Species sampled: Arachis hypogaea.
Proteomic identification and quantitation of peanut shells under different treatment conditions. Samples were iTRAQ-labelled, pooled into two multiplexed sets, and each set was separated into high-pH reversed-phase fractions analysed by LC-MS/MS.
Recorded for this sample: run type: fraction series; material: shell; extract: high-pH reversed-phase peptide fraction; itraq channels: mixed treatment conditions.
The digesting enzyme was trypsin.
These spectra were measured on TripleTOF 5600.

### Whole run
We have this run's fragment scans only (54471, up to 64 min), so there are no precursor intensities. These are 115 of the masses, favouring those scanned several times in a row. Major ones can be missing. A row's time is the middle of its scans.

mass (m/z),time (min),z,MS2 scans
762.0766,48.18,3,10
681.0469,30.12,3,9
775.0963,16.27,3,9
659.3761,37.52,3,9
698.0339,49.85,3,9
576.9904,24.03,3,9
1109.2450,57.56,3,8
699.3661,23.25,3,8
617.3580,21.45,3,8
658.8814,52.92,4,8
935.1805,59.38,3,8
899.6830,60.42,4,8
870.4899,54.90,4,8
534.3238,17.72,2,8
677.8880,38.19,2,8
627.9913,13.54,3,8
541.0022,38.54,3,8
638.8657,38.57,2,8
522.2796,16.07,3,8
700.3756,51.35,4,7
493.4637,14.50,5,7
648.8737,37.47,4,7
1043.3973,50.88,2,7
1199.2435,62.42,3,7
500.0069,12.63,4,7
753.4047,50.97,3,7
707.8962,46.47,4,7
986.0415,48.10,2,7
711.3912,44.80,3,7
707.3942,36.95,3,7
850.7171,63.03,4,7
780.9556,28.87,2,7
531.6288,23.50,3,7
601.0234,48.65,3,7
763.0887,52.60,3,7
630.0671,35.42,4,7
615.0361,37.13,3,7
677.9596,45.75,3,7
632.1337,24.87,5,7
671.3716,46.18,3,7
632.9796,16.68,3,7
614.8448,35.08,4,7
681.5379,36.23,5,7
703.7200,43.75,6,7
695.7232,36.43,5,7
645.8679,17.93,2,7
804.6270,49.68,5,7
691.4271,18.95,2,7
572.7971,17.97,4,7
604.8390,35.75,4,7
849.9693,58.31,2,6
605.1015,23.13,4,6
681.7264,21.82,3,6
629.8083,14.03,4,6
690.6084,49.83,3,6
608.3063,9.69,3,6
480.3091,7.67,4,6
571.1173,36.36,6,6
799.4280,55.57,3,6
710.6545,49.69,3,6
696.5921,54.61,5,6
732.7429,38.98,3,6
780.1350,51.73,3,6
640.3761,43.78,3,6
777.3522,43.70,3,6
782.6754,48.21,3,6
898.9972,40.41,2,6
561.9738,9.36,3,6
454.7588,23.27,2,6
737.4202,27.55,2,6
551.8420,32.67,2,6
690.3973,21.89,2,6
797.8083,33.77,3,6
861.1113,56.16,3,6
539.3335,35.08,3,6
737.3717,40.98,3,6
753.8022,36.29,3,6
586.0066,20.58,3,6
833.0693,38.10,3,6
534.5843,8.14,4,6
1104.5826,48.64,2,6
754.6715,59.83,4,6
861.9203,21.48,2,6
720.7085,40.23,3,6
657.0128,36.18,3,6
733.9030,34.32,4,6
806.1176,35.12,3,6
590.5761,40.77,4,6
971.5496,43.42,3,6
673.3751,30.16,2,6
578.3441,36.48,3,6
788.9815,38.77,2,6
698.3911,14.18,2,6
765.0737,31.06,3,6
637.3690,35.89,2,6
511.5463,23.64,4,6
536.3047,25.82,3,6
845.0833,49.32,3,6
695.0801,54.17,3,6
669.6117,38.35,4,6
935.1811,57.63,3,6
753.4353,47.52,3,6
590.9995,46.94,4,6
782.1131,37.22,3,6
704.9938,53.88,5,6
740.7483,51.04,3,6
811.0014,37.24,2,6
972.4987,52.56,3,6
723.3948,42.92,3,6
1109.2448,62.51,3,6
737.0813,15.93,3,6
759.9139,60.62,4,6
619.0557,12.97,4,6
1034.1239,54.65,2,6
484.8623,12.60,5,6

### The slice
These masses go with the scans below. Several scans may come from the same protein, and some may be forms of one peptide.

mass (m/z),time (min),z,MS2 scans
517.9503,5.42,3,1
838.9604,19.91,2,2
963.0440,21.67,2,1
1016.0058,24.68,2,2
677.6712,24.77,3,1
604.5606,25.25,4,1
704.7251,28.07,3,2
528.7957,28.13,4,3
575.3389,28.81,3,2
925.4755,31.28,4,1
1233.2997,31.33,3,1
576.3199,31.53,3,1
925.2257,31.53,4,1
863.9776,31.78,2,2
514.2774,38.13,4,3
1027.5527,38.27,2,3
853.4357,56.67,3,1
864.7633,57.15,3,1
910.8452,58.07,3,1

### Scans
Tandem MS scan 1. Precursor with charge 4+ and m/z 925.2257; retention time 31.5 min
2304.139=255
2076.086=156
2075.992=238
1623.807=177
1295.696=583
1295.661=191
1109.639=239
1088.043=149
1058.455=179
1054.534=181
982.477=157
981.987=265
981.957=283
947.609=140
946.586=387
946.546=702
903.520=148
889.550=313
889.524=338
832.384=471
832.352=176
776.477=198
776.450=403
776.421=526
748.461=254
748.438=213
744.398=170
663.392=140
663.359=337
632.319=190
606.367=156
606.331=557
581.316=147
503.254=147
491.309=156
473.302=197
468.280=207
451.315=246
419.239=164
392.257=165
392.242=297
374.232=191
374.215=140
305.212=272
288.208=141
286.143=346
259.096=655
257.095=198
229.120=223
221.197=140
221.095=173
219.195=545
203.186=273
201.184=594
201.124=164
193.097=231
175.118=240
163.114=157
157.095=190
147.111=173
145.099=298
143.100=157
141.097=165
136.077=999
Possible identities:
* (itraq8)-SVN(deam)GLLGYEGVEVINPEGGK(itraq8)EDAEEEAQR 99%
Protein: Oxysterol-binding protein (Ahy_B03g068376, A0A445A9I3)
Fragment matches:
136.077: Imm-Y
175.118: y1
305.212: whole tag
374.215: y3
392.242: b1
473.302: b2-18
491.309: b2
503.254: y4
606.331: b3
663.359: b4
776.450: b5
832.384: y7
889.524: b6
946.546: b7
981.957: y15(2+)
1058.455: y9-18
1088.043: y17(2+)
1295.661: b10
2075.992: y16
2076.086: b17
2304.139: y18

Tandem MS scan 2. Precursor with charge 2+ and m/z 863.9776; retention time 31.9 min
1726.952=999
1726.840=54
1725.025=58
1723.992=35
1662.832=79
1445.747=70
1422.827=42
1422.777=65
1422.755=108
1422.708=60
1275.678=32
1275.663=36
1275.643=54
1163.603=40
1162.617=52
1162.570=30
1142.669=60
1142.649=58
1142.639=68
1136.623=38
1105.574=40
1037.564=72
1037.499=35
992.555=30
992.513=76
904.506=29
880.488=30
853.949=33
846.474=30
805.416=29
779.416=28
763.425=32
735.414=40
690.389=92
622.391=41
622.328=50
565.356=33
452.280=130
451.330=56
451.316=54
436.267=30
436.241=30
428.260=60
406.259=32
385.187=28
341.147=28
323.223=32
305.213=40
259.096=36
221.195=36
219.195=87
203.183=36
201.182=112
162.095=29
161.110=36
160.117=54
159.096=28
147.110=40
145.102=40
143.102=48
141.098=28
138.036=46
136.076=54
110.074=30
Possible identities:
* (itraq8)-FLGNSVDVYPVGR 99%
Protein: Oxysterol-binding protein (Ahy_B03g068376, A0A445A9I3)
Fragment matches:
136.076: Imm-Y
305.213: whole tag
428.260: y4
452.280: b1
565.356: b2
622.391: b3
690.389: y6
805.416: y7
904.506: y8
1037.564: b7
1105.574: y10
1136.623: b8
1162.570: y11
1275.663: y12

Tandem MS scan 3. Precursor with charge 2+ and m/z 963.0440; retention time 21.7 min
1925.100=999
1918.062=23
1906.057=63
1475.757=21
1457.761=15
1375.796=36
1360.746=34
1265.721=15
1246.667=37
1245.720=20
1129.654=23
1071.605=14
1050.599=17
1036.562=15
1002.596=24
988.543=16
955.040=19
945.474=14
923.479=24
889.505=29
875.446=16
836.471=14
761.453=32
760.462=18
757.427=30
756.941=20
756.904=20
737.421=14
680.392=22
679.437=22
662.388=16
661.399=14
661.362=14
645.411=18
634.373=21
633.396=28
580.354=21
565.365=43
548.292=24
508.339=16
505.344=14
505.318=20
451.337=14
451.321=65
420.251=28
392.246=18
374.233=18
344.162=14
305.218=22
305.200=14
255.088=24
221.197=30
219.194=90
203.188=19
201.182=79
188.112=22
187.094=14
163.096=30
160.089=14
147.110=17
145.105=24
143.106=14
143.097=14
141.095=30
Possible identities:
* (itraq8)-SLQQQLEDVEK(itraq8) 90%
Protein: a variant or close relative of Clp R domain-containing protein (Ahy_B10g105633, A0A444X8J1)
Fragment matches:
392.246: b1
451.321: y1
580.354: y2
633.396: b3
679.437: y3
761.453: b4
889.505: b5
1002.596: b6
1246.667: b8
1457.761: b10-17
1925.100: prec

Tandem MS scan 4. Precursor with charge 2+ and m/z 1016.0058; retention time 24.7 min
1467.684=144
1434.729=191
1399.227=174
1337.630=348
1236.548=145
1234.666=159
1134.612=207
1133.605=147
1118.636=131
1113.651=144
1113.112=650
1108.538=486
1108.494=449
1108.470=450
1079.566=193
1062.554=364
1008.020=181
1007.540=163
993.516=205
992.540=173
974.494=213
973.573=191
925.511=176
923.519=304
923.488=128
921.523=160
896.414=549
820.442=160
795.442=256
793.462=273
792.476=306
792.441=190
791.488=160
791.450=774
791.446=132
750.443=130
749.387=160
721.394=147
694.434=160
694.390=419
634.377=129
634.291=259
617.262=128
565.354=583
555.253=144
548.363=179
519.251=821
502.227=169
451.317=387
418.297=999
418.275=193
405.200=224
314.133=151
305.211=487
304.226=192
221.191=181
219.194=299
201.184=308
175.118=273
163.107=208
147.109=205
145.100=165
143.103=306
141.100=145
Possible identities:
* (itraq8)-IFETQPDVYN(deam)NTER 98%
Protein: Xylulose kinase (Ahy_A07g033302, A0A445C8W8)
Fragment matches:
175.118: y1
305.211: whole tag
418.297: b1
502.227: y4-17
519.251: y4
617.262: y5-17
634.291: y5
795.442: b4
896.414: y7
923.519: b5
1108.494: y9
1234.666: b8
1236.548: y10

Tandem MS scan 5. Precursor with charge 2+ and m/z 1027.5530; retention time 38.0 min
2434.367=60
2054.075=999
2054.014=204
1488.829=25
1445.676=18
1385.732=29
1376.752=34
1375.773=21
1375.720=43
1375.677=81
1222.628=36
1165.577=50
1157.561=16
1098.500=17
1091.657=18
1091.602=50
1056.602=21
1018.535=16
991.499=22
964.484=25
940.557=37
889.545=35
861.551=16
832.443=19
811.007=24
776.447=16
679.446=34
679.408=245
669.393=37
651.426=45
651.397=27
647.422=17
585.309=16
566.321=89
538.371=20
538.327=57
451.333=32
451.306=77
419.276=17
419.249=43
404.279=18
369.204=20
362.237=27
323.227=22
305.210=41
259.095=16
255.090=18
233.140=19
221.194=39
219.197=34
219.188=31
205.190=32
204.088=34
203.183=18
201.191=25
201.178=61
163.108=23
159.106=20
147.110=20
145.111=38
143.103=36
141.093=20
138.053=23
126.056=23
Possible identities:
* (itraq8)-GGFLPISDMYMSK(itraq8) 99%
Protein: Xylulose kinase (Ahy_A07g033302, A0A445C8W8)
Fragment matches:
305.210: whole tag
362.237: b1
419.249: b2
538.327: a3
566.321: b3
669.393: y3
679.408: b4
776.447: b5
832.443: y4
861.551: a6
889.545: b6
1018.535: prec-18(2+)
1091.602: b8
1222.628: b9
1375.677: y9
1385.732: b10
2054.075: prec

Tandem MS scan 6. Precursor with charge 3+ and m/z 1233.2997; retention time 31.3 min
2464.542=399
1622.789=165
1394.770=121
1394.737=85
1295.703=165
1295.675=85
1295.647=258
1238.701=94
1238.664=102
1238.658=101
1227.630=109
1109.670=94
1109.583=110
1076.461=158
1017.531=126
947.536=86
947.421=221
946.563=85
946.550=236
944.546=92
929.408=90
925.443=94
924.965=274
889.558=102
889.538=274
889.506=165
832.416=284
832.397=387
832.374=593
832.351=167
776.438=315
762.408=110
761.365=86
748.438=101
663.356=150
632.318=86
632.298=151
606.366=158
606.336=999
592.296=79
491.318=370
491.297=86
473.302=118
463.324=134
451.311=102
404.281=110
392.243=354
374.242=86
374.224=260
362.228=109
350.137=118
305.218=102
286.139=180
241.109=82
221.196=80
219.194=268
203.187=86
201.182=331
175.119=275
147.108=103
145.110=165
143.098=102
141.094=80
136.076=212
Same neutral mass as scan 1, in a different charge state and at about the same time. Recurring here: that scan's b3, b4, b5, b6, b7, b10, y1 and y7.
Possible identities:
* (itraq8)-SVN(deam)GLLGYEGVEVINPEGGK(itraq8)EDAEEEAQR 99%
Protein: Oxysterol-binding protein (Ahy_B03g068376, A0A445A9I3)
Fragment matches:
136.076: Imm-Y
175.119: y1
286.139: int. N(deam)GL
392.243: b1
463.324: a2
473.302: b2-18
491.318: b2
606.336: b3
632.298: y5
663.356: b4
776.438: b5
832.374: y7
889.538: b6
924.965: y14(2+)
929.408: y8-18
946.550: b7
947.421: y8
1076.461: y9
1227.630: prec-17(3+)
1238.658: b9
1295.675: b10
1394.737: b11
1622.789: y12

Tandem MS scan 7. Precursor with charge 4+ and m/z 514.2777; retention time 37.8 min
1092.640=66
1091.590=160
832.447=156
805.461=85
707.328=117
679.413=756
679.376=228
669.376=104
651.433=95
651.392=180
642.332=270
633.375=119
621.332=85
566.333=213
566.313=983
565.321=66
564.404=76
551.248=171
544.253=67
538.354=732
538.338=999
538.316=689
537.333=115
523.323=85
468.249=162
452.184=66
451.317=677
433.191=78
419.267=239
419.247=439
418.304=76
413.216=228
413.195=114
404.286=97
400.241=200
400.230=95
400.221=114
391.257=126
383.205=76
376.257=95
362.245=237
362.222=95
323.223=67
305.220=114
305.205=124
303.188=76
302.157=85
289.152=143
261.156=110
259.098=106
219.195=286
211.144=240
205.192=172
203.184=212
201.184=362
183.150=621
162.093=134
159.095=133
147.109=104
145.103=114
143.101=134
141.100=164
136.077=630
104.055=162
Same neutral mass as scan 5, at another charge and at about the same time. The peaks in common include scan 5's b2, b3, b4, b8 and y4.
Possible identities:
* (itraq8)-GGFLPISDMYMSK(itraq8) 99%
Protein: Xylulose kinase (Ahy_A07g033302, A0A445C8W8)
Fragment matches:
104.055: Imm-M
136.077: Imm-Y
391.257: a2
419.247: b2
451.317: y1
538.338: a3
538.354: y2
566.333: b3
651.392: y3-18
679.413: b4
832.447: y4
1091.590: b8

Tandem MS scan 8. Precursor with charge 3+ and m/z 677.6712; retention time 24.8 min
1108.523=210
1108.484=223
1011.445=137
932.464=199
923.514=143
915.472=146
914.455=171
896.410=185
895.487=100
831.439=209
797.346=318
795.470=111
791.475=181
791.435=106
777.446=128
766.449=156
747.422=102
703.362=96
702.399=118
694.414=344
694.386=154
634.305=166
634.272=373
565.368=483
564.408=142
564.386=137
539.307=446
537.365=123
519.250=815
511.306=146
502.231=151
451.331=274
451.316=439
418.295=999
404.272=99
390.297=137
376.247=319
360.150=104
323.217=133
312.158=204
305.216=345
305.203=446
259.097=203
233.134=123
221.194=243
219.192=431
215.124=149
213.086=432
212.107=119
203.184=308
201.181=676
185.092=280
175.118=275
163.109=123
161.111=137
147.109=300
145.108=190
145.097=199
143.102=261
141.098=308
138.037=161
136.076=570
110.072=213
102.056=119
Same neutral mass as scan 4, at another charge and at about the same time. The peaks in common include that scan's b1, b5, y1, y4, y7 and y9.
Possible identities:
* (itraq8)-IFETQPDVYN(deam)NTER 99%
Protein: Xylulose kinase (Ahy_A07g033302, A0A445C8W8)
Fragment matches:
102.056: Imm-E
136.076: Imm-Y
175.118: y1
312.158: int. PDV
390.297: a1
418.295: b1
502.231: y4-17
519.250: y4
537.365: a2
565.368: b2
634.272: y5
694.414: b3
777.446: b4-18
795.470: b4
797.346: y6
896.410: y7
923.514: b5
1011.445: y8
1108.484: y9

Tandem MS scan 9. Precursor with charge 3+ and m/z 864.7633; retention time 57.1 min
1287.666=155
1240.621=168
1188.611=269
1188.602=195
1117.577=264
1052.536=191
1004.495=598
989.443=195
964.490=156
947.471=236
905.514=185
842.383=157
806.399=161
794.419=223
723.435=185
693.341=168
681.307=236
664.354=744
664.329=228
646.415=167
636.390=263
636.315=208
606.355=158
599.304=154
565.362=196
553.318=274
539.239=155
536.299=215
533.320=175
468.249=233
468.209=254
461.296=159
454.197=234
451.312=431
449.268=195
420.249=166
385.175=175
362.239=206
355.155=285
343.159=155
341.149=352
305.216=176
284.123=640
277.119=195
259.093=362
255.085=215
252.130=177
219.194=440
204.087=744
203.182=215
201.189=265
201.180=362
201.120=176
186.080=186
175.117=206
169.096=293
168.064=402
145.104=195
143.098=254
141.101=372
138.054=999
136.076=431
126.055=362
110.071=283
Possible identities:
* (itraq8)-DYGDSFVSVEHFVLGFAQDR 90%
Protein: a variant or close relative of Clp R domain-containing protein (Ahy_B10g105633, A0A444X8J1)
Fragment matches:
110.071: Imm-H
136.076: Imm-Y
175.117: y1
636.315: y5
693.341: y6
806.399: y7
842.383: b5
989.443: b6
1052.536: y9

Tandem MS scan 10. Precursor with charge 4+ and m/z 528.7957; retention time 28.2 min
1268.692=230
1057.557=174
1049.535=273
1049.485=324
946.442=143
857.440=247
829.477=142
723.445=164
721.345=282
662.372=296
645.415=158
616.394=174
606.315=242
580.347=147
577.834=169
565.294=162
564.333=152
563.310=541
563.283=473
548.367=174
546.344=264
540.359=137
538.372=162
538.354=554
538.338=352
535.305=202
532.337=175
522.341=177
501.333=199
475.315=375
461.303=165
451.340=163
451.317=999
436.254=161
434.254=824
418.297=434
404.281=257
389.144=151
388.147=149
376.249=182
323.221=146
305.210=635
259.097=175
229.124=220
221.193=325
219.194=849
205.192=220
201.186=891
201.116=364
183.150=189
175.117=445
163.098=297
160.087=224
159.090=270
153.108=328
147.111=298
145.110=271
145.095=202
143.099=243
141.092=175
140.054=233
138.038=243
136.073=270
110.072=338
Possible identities:
* (itraq8)-EEVTGNDIAEIVSK(itraq8) 90%
Protein: Clp R domain-containing protein (Ahy_B10g105633, A0A444X8J1)
Fragment matches:
305.210: whole tag
434.254: b1
451.317: y1
532.337: y7(2+)
535.305: a2
538.354: y2
662.372: b3
1049.485: b7

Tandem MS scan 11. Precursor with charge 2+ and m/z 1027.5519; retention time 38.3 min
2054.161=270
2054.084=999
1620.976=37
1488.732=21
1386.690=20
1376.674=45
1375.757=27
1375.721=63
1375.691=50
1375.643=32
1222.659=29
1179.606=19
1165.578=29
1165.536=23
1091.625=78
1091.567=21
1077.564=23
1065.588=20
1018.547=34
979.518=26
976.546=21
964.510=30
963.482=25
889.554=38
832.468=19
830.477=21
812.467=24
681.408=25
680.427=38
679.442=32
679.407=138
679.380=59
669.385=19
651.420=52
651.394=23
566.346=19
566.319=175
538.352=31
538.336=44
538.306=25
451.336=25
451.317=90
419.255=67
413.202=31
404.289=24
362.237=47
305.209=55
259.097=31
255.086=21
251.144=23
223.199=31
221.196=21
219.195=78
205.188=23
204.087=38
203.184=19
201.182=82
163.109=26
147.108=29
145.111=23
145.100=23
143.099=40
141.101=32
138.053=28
Same precursor as scan 5 and at about the same time. Recurring here: that scan's b1, b2, b3, b4, b6, b8, y3 and y9.
Possible identities:
* (itraq8)-GGFLPISDMYMSK(itraq8) 99%
Protein: Xylulose kinase (Ahy_A07g033302, A0A445C8W8)
Fragment matches:
362.237: b1
413.202: int. PISD
419.255: b2
451.317: y1
538.336: a3
538.352: y2
566.319: b3
669.385: y3
679.407: b4
832.468: y4
889.554: b6
963.482: y5
1018.547: prec-18(2+)
1091.625: b8
1165.536: y7
1222.659: b9
1375.691: y9
2054.084: prec

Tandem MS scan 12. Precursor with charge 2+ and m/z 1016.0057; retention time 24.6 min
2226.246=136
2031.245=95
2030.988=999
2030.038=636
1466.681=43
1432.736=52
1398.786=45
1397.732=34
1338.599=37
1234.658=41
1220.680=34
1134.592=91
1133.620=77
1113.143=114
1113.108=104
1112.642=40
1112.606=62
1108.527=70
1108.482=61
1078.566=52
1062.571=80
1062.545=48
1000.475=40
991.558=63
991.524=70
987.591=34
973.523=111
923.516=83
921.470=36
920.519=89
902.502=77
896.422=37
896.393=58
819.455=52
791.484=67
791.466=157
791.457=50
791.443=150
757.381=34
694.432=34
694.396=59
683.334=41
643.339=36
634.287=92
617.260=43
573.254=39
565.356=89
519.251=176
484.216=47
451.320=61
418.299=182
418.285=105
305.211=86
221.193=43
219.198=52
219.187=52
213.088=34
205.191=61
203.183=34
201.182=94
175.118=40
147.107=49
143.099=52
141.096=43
Same precursor as scan 4 and at about the same time. Shared peaks include that scan's b1, b5, b8, y1, y4, y5, y7 and y9.
Possible identities:
* (itraq8)-IFETQPDVYN(deam)NTER 98%
Protein: Xylulose kinase (Ahy_A07g033302, A0A445C8W8)
Fragment matches:
175.118: y1
305.211: whole tag
418.299: b1
519.251: y4
565.356: b2
617.260: y5-17
634.287: y5
694.396: b3
896.422: y7
923.516: b5
1108.482: y9
1234.658: b8
1397.732: b9
2030.988: prec

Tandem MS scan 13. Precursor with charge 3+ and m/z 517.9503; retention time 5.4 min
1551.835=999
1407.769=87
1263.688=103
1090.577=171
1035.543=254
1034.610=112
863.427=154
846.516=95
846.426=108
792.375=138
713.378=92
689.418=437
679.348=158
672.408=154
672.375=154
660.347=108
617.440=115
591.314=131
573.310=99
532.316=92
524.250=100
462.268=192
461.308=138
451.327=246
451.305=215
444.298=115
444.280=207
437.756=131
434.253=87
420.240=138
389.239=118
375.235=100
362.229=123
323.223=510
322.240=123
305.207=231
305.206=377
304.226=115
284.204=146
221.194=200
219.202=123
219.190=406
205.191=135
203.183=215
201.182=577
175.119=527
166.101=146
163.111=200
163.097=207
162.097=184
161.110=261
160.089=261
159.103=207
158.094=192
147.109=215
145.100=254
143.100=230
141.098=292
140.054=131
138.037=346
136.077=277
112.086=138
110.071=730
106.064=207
Possible identities:
* (itraq8)-RLDANSESSIR 99%
Protein: Clp R domain-containing protein (Ahy_B10g105633, A0A444X8J1)
Fragment matches:
112.086: Imm-R-17
158.094: y1-17
175.119: y1
375.235: y3
437.756: b5(2+)
461.308: b1
462.268: y4
573.310: y5-18
591.314: y5
672.408: b3-17
689.418: b3
792.375: y7
863.427: y8
1090.577: b7
1551.835: prec

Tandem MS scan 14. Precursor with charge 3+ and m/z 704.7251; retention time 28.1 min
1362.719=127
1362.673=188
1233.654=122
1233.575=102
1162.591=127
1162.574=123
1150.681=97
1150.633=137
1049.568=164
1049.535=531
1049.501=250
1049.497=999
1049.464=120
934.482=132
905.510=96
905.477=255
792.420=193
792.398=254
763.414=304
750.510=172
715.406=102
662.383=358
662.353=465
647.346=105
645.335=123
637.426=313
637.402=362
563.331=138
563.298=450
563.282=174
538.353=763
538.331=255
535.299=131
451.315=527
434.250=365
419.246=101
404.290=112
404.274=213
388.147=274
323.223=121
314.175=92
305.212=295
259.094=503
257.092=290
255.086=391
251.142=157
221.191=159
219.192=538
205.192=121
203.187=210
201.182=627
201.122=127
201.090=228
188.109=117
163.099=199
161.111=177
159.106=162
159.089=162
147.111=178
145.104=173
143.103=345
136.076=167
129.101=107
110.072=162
Same neutral mass as scan 10, at another charge and at about the same time. The peaks in common include scan 10's b1, b7, y1 and y2.
Possible identities:
* (itraq8)-EEVTGNDIAEIVSK(itraq8) 99%
Protein: Clp R domain-containing protein (Ahy_B10g105633, A0A444X8J1)
Fragment matches:
305.212: whole tag
388.147: int. TGND
434.250: b1
451.315: y1
535.299: a2
538.353: y2
563.298: b2
637.426: y3
662.353: b3
750.510: y4
763.414: b4
934.482: b6
1049.501: b7
1162.591: b8
1362.673: b10

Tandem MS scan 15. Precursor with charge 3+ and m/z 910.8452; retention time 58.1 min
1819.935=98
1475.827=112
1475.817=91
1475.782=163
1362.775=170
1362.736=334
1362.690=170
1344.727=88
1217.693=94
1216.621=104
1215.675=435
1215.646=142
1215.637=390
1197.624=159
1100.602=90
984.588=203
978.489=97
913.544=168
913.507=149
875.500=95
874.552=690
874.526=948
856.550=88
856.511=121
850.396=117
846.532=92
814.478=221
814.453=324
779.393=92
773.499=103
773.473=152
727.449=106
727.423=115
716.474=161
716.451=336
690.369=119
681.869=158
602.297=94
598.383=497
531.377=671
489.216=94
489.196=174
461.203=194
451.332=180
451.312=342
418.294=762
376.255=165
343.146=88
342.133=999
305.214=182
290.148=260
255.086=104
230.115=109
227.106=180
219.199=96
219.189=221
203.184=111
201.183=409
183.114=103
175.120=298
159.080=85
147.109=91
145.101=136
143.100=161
Possible identities:
* (itraq8)-LIGQGTPEDFLISAAVSEFK(itraq8) 99%
Protein: Superoxide dismutase copper chaperone (Ahy_A01g002728, A0A445ER89)
Fragment matches:
418.294: b1
451.312: y1
489.196: int. PEDF
531.377: b2
598.383: y2
716.451: b4
727.423: y3
773.473: b5
814.453: y4
846.532: a6
856.511: b6-18
874.526: b6
913.544: y5
1100.602: b8
1197.624: b9-18
1215.646: b9
1344.727: b10-18
1362.736: b10
1475.817: b11

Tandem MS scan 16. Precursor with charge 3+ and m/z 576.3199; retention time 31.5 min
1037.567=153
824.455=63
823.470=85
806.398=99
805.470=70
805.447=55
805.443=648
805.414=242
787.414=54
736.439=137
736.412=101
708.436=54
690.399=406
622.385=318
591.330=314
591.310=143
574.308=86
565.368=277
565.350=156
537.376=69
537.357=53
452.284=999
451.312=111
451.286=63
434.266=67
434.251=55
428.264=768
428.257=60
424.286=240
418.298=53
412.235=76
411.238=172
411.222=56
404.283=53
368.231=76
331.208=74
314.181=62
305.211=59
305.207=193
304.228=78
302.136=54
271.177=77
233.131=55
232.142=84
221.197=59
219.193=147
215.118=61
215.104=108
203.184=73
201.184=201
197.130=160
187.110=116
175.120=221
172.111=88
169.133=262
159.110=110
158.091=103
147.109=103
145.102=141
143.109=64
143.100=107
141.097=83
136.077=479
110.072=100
The same neutral mass as scan 2, at another charge and at about the same time. The peaks in common include scan 2's b1, b2, b3, b7, y4, y6 and y7.
Possible identities:
* (itraq8)-FLGNSVDVYPVGR 99%
Protein: Oxysterol-binding protein (Ahy_B03g068376, A0A445A9I3)
Fragment matches:
136.077: Imm-Y
158.091: y1-17
169.133: int. PV-28
175.120: y1
187.110: int. SV
197.130: int. PV
215.104: int. VD
215.118: y2-17
232.142: y2
302.136: int. SVD
314.181: y3-17
331.208: y3
411.238: y4-17
424.286: a1
428.264: y4
452.284: b1
537.376: a2
565.368: b2
574.308: y5-17
591.330: y5
622.385: b3
690.399: y6
708.436: a4
736.439: b4
787.414: y7-18
805.414: y7
805.447: b5-18
823.470: b5
1037.567: b7

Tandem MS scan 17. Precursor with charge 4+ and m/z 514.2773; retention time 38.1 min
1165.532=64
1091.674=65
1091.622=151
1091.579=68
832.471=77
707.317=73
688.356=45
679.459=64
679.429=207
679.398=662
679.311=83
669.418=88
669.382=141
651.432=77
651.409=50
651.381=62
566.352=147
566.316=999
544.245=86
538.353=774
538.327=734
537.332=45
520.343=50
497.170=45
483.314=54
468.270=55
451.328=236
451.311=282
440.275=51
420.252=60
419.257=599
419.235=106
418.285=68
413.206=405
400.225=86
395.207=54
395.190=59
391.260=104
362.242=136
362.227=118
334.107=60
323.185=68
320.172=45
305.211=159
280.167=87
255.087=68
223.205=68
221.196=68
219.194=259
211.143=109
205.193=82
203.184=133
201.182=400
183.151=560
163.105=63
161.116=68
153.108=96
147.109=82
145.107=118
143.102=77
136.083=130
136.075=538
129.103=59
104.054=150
The same precursor as scan 7 and at about the same time. Recurring here: scan 7's b2, b4, b8, y1 and y2.
Possible identities:
* (itraq8)-GGFLPISDMYMSK(itraq8) 99%
Protein: Xylulose kinase (Ahy_A07g033302, A0A445C8W8)
Fragment matches:
104.054: Imm-M
136.075: Imm-Y
211.143: int. LP
305.211: whole tag
362.227: b1
391.260: a2
419.257: b2
451.311: y1
520.343: y2-18
538.327: a3
538.353: y2
566.316: b3
651.381: y3-18
669.382: y3
679.398: b4
688.356: y9(2+)
1091.579: b8
1165.532: y7

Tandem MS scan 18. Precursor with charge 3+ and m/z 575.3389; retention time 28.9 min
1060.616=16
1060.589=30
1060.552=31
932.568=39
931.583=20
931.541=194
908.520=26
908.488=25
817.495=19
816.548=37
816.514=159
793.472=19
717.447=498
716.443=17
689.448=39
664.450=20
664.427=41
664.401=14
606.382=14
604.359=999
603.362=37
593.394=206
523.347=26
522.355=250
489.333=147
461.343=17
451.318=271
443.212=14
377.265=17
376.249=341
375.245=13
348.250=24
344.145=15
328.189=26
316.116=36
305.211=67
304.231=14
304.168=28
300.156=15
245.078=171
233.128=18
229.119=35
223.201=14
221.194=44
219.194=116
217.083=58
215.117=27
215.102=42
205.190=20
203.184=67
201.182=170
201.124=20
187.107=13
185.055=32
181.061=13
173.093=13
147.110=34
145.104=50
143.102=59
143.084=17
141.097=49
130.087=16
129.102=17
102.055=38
Possible identities:
* (itraq8)-AIDLVDEAAAK(itraq8) 99%
Protein: Clp R domain-containing protein (Ahy_B10g105633, A0A444X8J1)
Fragment matches:
102.055: Imm-E
187.107: int. VD-28
201.124: int. ID-28
215.102: int. VD
217.083: int. DE-28
229.119: int. ID
245.078: int. DE
305.211: whole tag
316.116: int. DEA
328.189: int. DLV
344.145: int. VDE
348.250: a1
376.249: b1
443.212: int. DLVD
451.318: y1
461.343: a2
489.333: b2
522.355: y2
593.394: y3
604.359: b3
664.427: y4
689.448: a4
717.447: b4
793.472: y5
816.514: b5
908.488: y6
931.541: b6
1060.589: b7

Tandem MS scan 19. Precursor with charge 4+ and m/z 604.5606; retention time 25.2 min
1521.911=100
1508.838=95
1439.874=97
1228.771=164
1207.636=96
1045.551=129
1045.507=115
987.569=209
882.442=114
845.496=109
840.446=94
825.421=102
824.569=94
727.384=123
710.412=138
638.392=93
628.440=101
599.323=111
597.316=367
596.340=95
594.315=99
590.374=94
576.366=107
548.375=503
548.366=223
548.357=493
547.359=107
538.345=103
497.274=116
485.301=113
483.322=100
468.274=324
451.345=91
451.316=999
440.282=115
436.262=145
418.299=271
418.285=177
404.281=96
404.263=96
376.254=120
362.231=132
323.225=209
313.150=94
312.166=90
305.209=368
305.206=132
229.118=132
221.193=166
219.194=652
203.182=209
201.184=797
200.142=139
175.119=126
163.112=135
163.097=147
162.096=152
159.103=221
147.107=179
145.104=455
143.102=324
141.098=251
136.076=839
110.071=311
Possible identities:
* (itraq8)-YEIDGYIYNSSEEPK(itraq8) 99%
Protein: Oxysterol-binding protein (Ahy_B03g068376, A0A445A9I3)
Fragment matches:
136.076: Imm-Y
305.209: whole tag
440.282: a1
451.316: y1
468.274: b1
548.375: y2
597.316: b2
710.412: b3
825.421: b4
882.442: b5
1045.507: b6

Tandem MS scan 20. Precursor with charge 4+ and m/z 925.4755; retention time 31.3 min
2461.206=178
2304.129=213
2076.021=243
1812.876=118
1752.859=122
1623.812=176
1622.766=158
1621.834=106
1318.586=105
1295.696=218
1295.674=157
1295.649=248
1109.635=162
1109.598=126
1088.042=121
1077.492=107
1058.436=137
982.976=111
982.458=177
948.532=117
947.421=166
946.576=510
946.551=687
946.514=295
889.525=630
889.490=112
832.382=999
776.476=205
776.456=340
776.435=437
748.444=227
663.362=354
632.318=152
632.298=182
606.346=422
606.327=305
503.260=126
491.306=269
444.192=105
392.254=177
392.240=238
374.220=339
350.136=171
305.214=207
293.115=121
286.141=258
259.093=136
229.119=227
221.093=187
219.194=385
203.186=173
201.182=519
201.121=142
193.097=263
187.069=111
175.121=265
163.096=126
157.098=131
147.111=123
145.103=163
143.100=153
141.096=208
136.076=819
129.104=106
Possible identities:
* (itraq8)-SVN(deam)GLLGYEGVEVINPEGGK(itraq8)EDAEEEAQR picked at isotope +1 85%
Protein: Oxysterol-binding protein (Ahy_B03g068376, A0A445A9I3)
Fragment matches:
129.104: int. GV-28
136.076: Imm-Y
157.098: int. GV
175.121: y1
187.069: int. EG
193.097: int. GY-28
221.093: int. GY
229.119: int. VE
259.093: int. EE
286.141: int. N(deam)GL
293.115: int. YE
305.214: whole tag
350.136: int. GYE
374.220: y3
392.240: b1
491.306: b2
503.260: y4
606.346: b3
632.298: y5
663.362: b4
776.456: b5
832.382: y7
889.525: b6
946.551: b7
947.421: y8
1058.436: y9-18
1088.042: y17(2+)
1109.598: b8
1295.674: b10
1622.766: y12
2076.021: y16
2304.129: y18

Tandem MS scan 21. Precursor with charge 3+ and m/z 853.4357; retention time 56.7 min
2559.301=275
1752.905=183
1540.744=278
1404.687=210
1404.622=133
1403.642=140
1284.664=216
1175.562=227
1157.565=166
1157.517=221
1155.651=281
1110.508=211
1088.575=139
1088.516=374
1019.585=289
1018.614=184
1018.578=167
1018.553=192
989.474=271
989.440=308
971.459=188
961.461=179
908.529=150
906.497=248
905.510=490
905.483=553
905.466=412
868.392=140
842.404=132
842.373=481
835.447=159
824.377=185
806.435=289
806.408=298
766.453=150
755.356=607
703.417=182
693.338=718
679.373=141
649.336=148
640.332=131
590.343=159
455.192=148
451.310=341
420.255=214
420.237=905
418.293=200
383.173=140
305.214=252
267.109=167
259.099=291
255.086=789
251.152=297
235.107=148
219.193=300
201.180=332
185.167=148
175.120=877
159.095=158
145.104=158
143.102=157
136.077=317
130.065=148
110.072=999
Possible identities:
* (itraq8)-DYGDSFVSVEHLVLGFAQDR 99%
Protein: Clp R domain-containing protein (Ahy_B10g105633, A0A444X8J1)
Fragment matches:
110.072: Imm-H
136.077: Imm-Y
175.120: y1
235.107: int. SF
251.152: int. HL
267.109: int. EH
305.214: whole tag
420.237: b1
640.332: b3
693.338: y6
755.356: b4
806.408: y7
824.377: b5-18
842.373: b5
905.483: y8
961.461: a6
971.459: b6-18
989.440: b6
1018.578: y9
1088.516: b7
1157.565: b8-18
1175.562: b8
1284.664: y11
1403.642: b10
1540.744: b11
1752.905: b13

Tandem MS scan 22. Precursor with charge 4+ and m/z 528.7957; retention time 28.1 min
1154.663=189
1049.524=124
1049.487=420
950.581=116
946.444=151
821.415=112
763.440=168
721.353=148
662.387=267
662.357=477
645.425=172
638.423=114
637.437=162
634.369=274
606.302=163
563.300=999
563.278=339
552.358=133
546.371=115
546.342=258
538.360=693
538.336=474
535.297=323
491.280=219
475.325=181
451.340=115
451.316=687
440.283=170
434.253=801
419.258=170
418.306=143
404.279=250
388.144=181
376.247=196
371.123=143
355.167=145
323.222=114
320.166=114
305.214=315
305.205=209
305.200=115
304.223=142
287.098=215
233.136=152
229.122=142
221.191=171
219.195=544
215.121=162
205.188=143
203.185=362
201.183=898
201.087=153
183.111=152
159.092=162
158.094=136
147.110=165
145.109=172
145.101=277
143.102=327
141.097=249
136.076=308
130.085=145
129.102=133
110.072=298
Same precursor as scan 10 and at about the same time. The peaks in common include scan 10's b1, b3, b7, y1 and y2.
Possible identities:
* (itraq8)-EEVTGNDIAEIVSK(itraq8) 99%
Protein: Clp R domain-containing protein (Ahy_B10g105633, A0A444X8J1)
Fragment matches:
287.098: int. GND
305.214: whole tag
388.144: int. TGND
434.253: b1
440.283: y5(2+)
451.316: y1
535.297: a2
538.360: y2
563.300: b2
634.369: a3
662.357: b3
950.581: y6
1049.487: b7

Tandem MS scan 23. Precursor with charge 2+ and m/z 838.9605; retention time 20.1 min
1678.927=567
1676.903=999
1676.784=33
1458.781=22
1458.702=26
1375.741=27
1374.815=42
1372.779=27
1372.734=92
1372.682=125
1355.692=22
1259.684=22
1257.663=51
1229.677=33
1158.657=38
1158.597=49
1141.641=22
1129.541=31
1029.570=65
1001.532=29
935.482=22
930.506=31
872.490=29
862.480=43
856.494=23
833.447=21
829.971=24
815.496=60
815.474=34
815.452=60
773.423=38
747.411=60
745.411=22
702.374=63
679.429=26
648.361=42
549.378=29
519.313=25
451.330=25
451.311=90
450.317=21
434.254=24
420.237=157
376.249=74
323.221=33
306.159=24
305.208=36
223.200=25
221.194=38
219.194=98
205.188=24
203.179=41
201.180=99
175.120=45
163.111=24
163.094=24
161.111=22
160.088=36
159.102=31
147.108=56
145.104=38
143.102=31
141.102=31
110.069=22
Possible identities:
* (itraq8)-DVEVDLSNQVVR 90%
Protein: Superoxide dismutase copper chaperone (Ahy_A01g002728, A0A445ER89)
Fragment matches:
175.120: y1
420.237: b1
519.313: b2
648.361: b3
747.411: b4
815.474: y7
829.971: prec-18(2+)
930.506: y8
1029.570: y9
1158.597: y10
1257.663: y11
1676.903: prec

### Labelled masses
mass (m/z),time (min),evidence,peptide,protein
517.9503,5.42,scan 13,(itraq8)-RLDANSESSIR,Clp R domain-containing protein (A0A444X8J1)
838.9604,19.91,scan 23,(itraq8)-DVEVDLSNQVVR,Superoxide dismutase copper chaperone (A0A445ER89)
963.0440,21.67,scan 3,(itraq8)-SLQQQLEDVEK(itraq8),a variant or close relative of Clp R domain-containing protein (A0A444X8J1)
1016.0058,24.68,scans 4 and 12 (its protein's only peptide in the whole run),(itraq8)-IFETQPDVYN(deam)NTER,Xylulose kinase (A0A445C8W8) (rests on one peptide)
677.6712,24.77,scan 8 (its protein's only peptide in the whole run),(itraq8)-IFETQPDVYN(deam)NTER,Xylulose kinase (A0A445C8W8) (rests on one peptide)
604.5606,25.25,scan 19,(itraq8)-YEIDGYIYNSSEEPK(itraq8),Oxysterol-binding protein (A0A445A9I3)
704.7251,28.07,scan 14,(itraq8)-EEVTGNDIAEIVSK(itraq8),Clp R domain-containing protein (A0A444X8J1)
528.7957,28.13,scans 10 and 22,(itraq8)-EEVTGNDIAEIVSK(itraq8),Clp R domain-containing protein (A0A444X8J1)
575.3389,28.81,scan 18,(itraq8)-AIDLVDEAAAK(itraq8),Clp R domain-containing protein (A0A444X8J1)
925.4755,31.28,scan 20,(itraq8)-SVN(deam)GLLGYEGVEVINPEGGK(itraq8)EDAEEEAQR picked at isotope +1,Oxysterol-binding protein (A0A445A9I3)
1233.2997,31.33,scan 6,(itraq8)-SVN(deam)GLLGYEGVEVINPEGGK(itraq8)EDAEEEAQR,Oxysterol-binding protein (A0A445A9I3)
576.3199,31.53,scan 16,(itraq8)-FLGNSVDVYPVGR,Oxysterol-binding protein (A0A445A9I3)
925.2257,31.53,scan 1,(itraq8)-SVN(deam)GLLGYEGVEVINPEGGK(itraq8)EDAEEEAQR,Oxysterol-binding protein (A0A445A9I3)
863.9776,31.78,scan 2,(itraq8)-FLGNSVDVYPVGR,Oxysterol-binding protein (A0A445A9I3)
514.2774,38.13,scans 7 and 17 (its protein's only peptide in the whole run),(itraq8)-GGFLPISDMYMSK(itraq8),Xylulose kinase (A0A445C8W8) (rests on one peptide)
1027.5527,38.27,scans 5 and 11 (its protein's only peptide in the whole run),(itraq8)-GGFLPISDMYMSK(itraq8),Xylulose kinase (A0A445C8W8) (rests on one peptide)
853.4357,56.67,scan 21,(itraq8)-DYGDSFVSVEHLVLGFAQDR,Clp R domain-containing protein (A0A444X8J1)
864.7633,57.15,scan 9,(itraq8)-DYGDSFVSVEHFVLGFAQDR,a variant or close relative of Clp R domain-containing protein (A0A444X8J1)
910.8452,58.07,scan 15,(itraq8)-LIGQGTPEDFLISAAVSEFK(itraq8),Superoxide dismutase copper chaperone (A0A445ER89)

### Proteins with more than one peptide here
- Scans 1, 2, 6, 16, 19 and 20: 3 peptides of Oxysterol-binding protein (Ahy_B03g068376, A0A445A9I3). These scans cover residues 30-58, 196-208 and 271-285 of its 456 residues.
- Scans 3, 9, 10, 13, 14, 18, 21 and 22: 6 peptides of Clp R domain-containing protein (Ahy_B10g105633, A0A444X8J1) or of its close relatives.
- Scans 4, 5, 7, 8, 11, 12 and 17: 2 peptides of Xylulose kinase (Ahy_A07g033302, A0A445C8W8). These scans cover residues 183-196 and 503-515 of its 559 residues.
- Scans 15 and 23: 2 peptides of Superoxide dismutase copper chaperone (Ahy_A01g002728, A0A445ER89). These scans cover residues 117-128 and 151-170 of its 320 residues.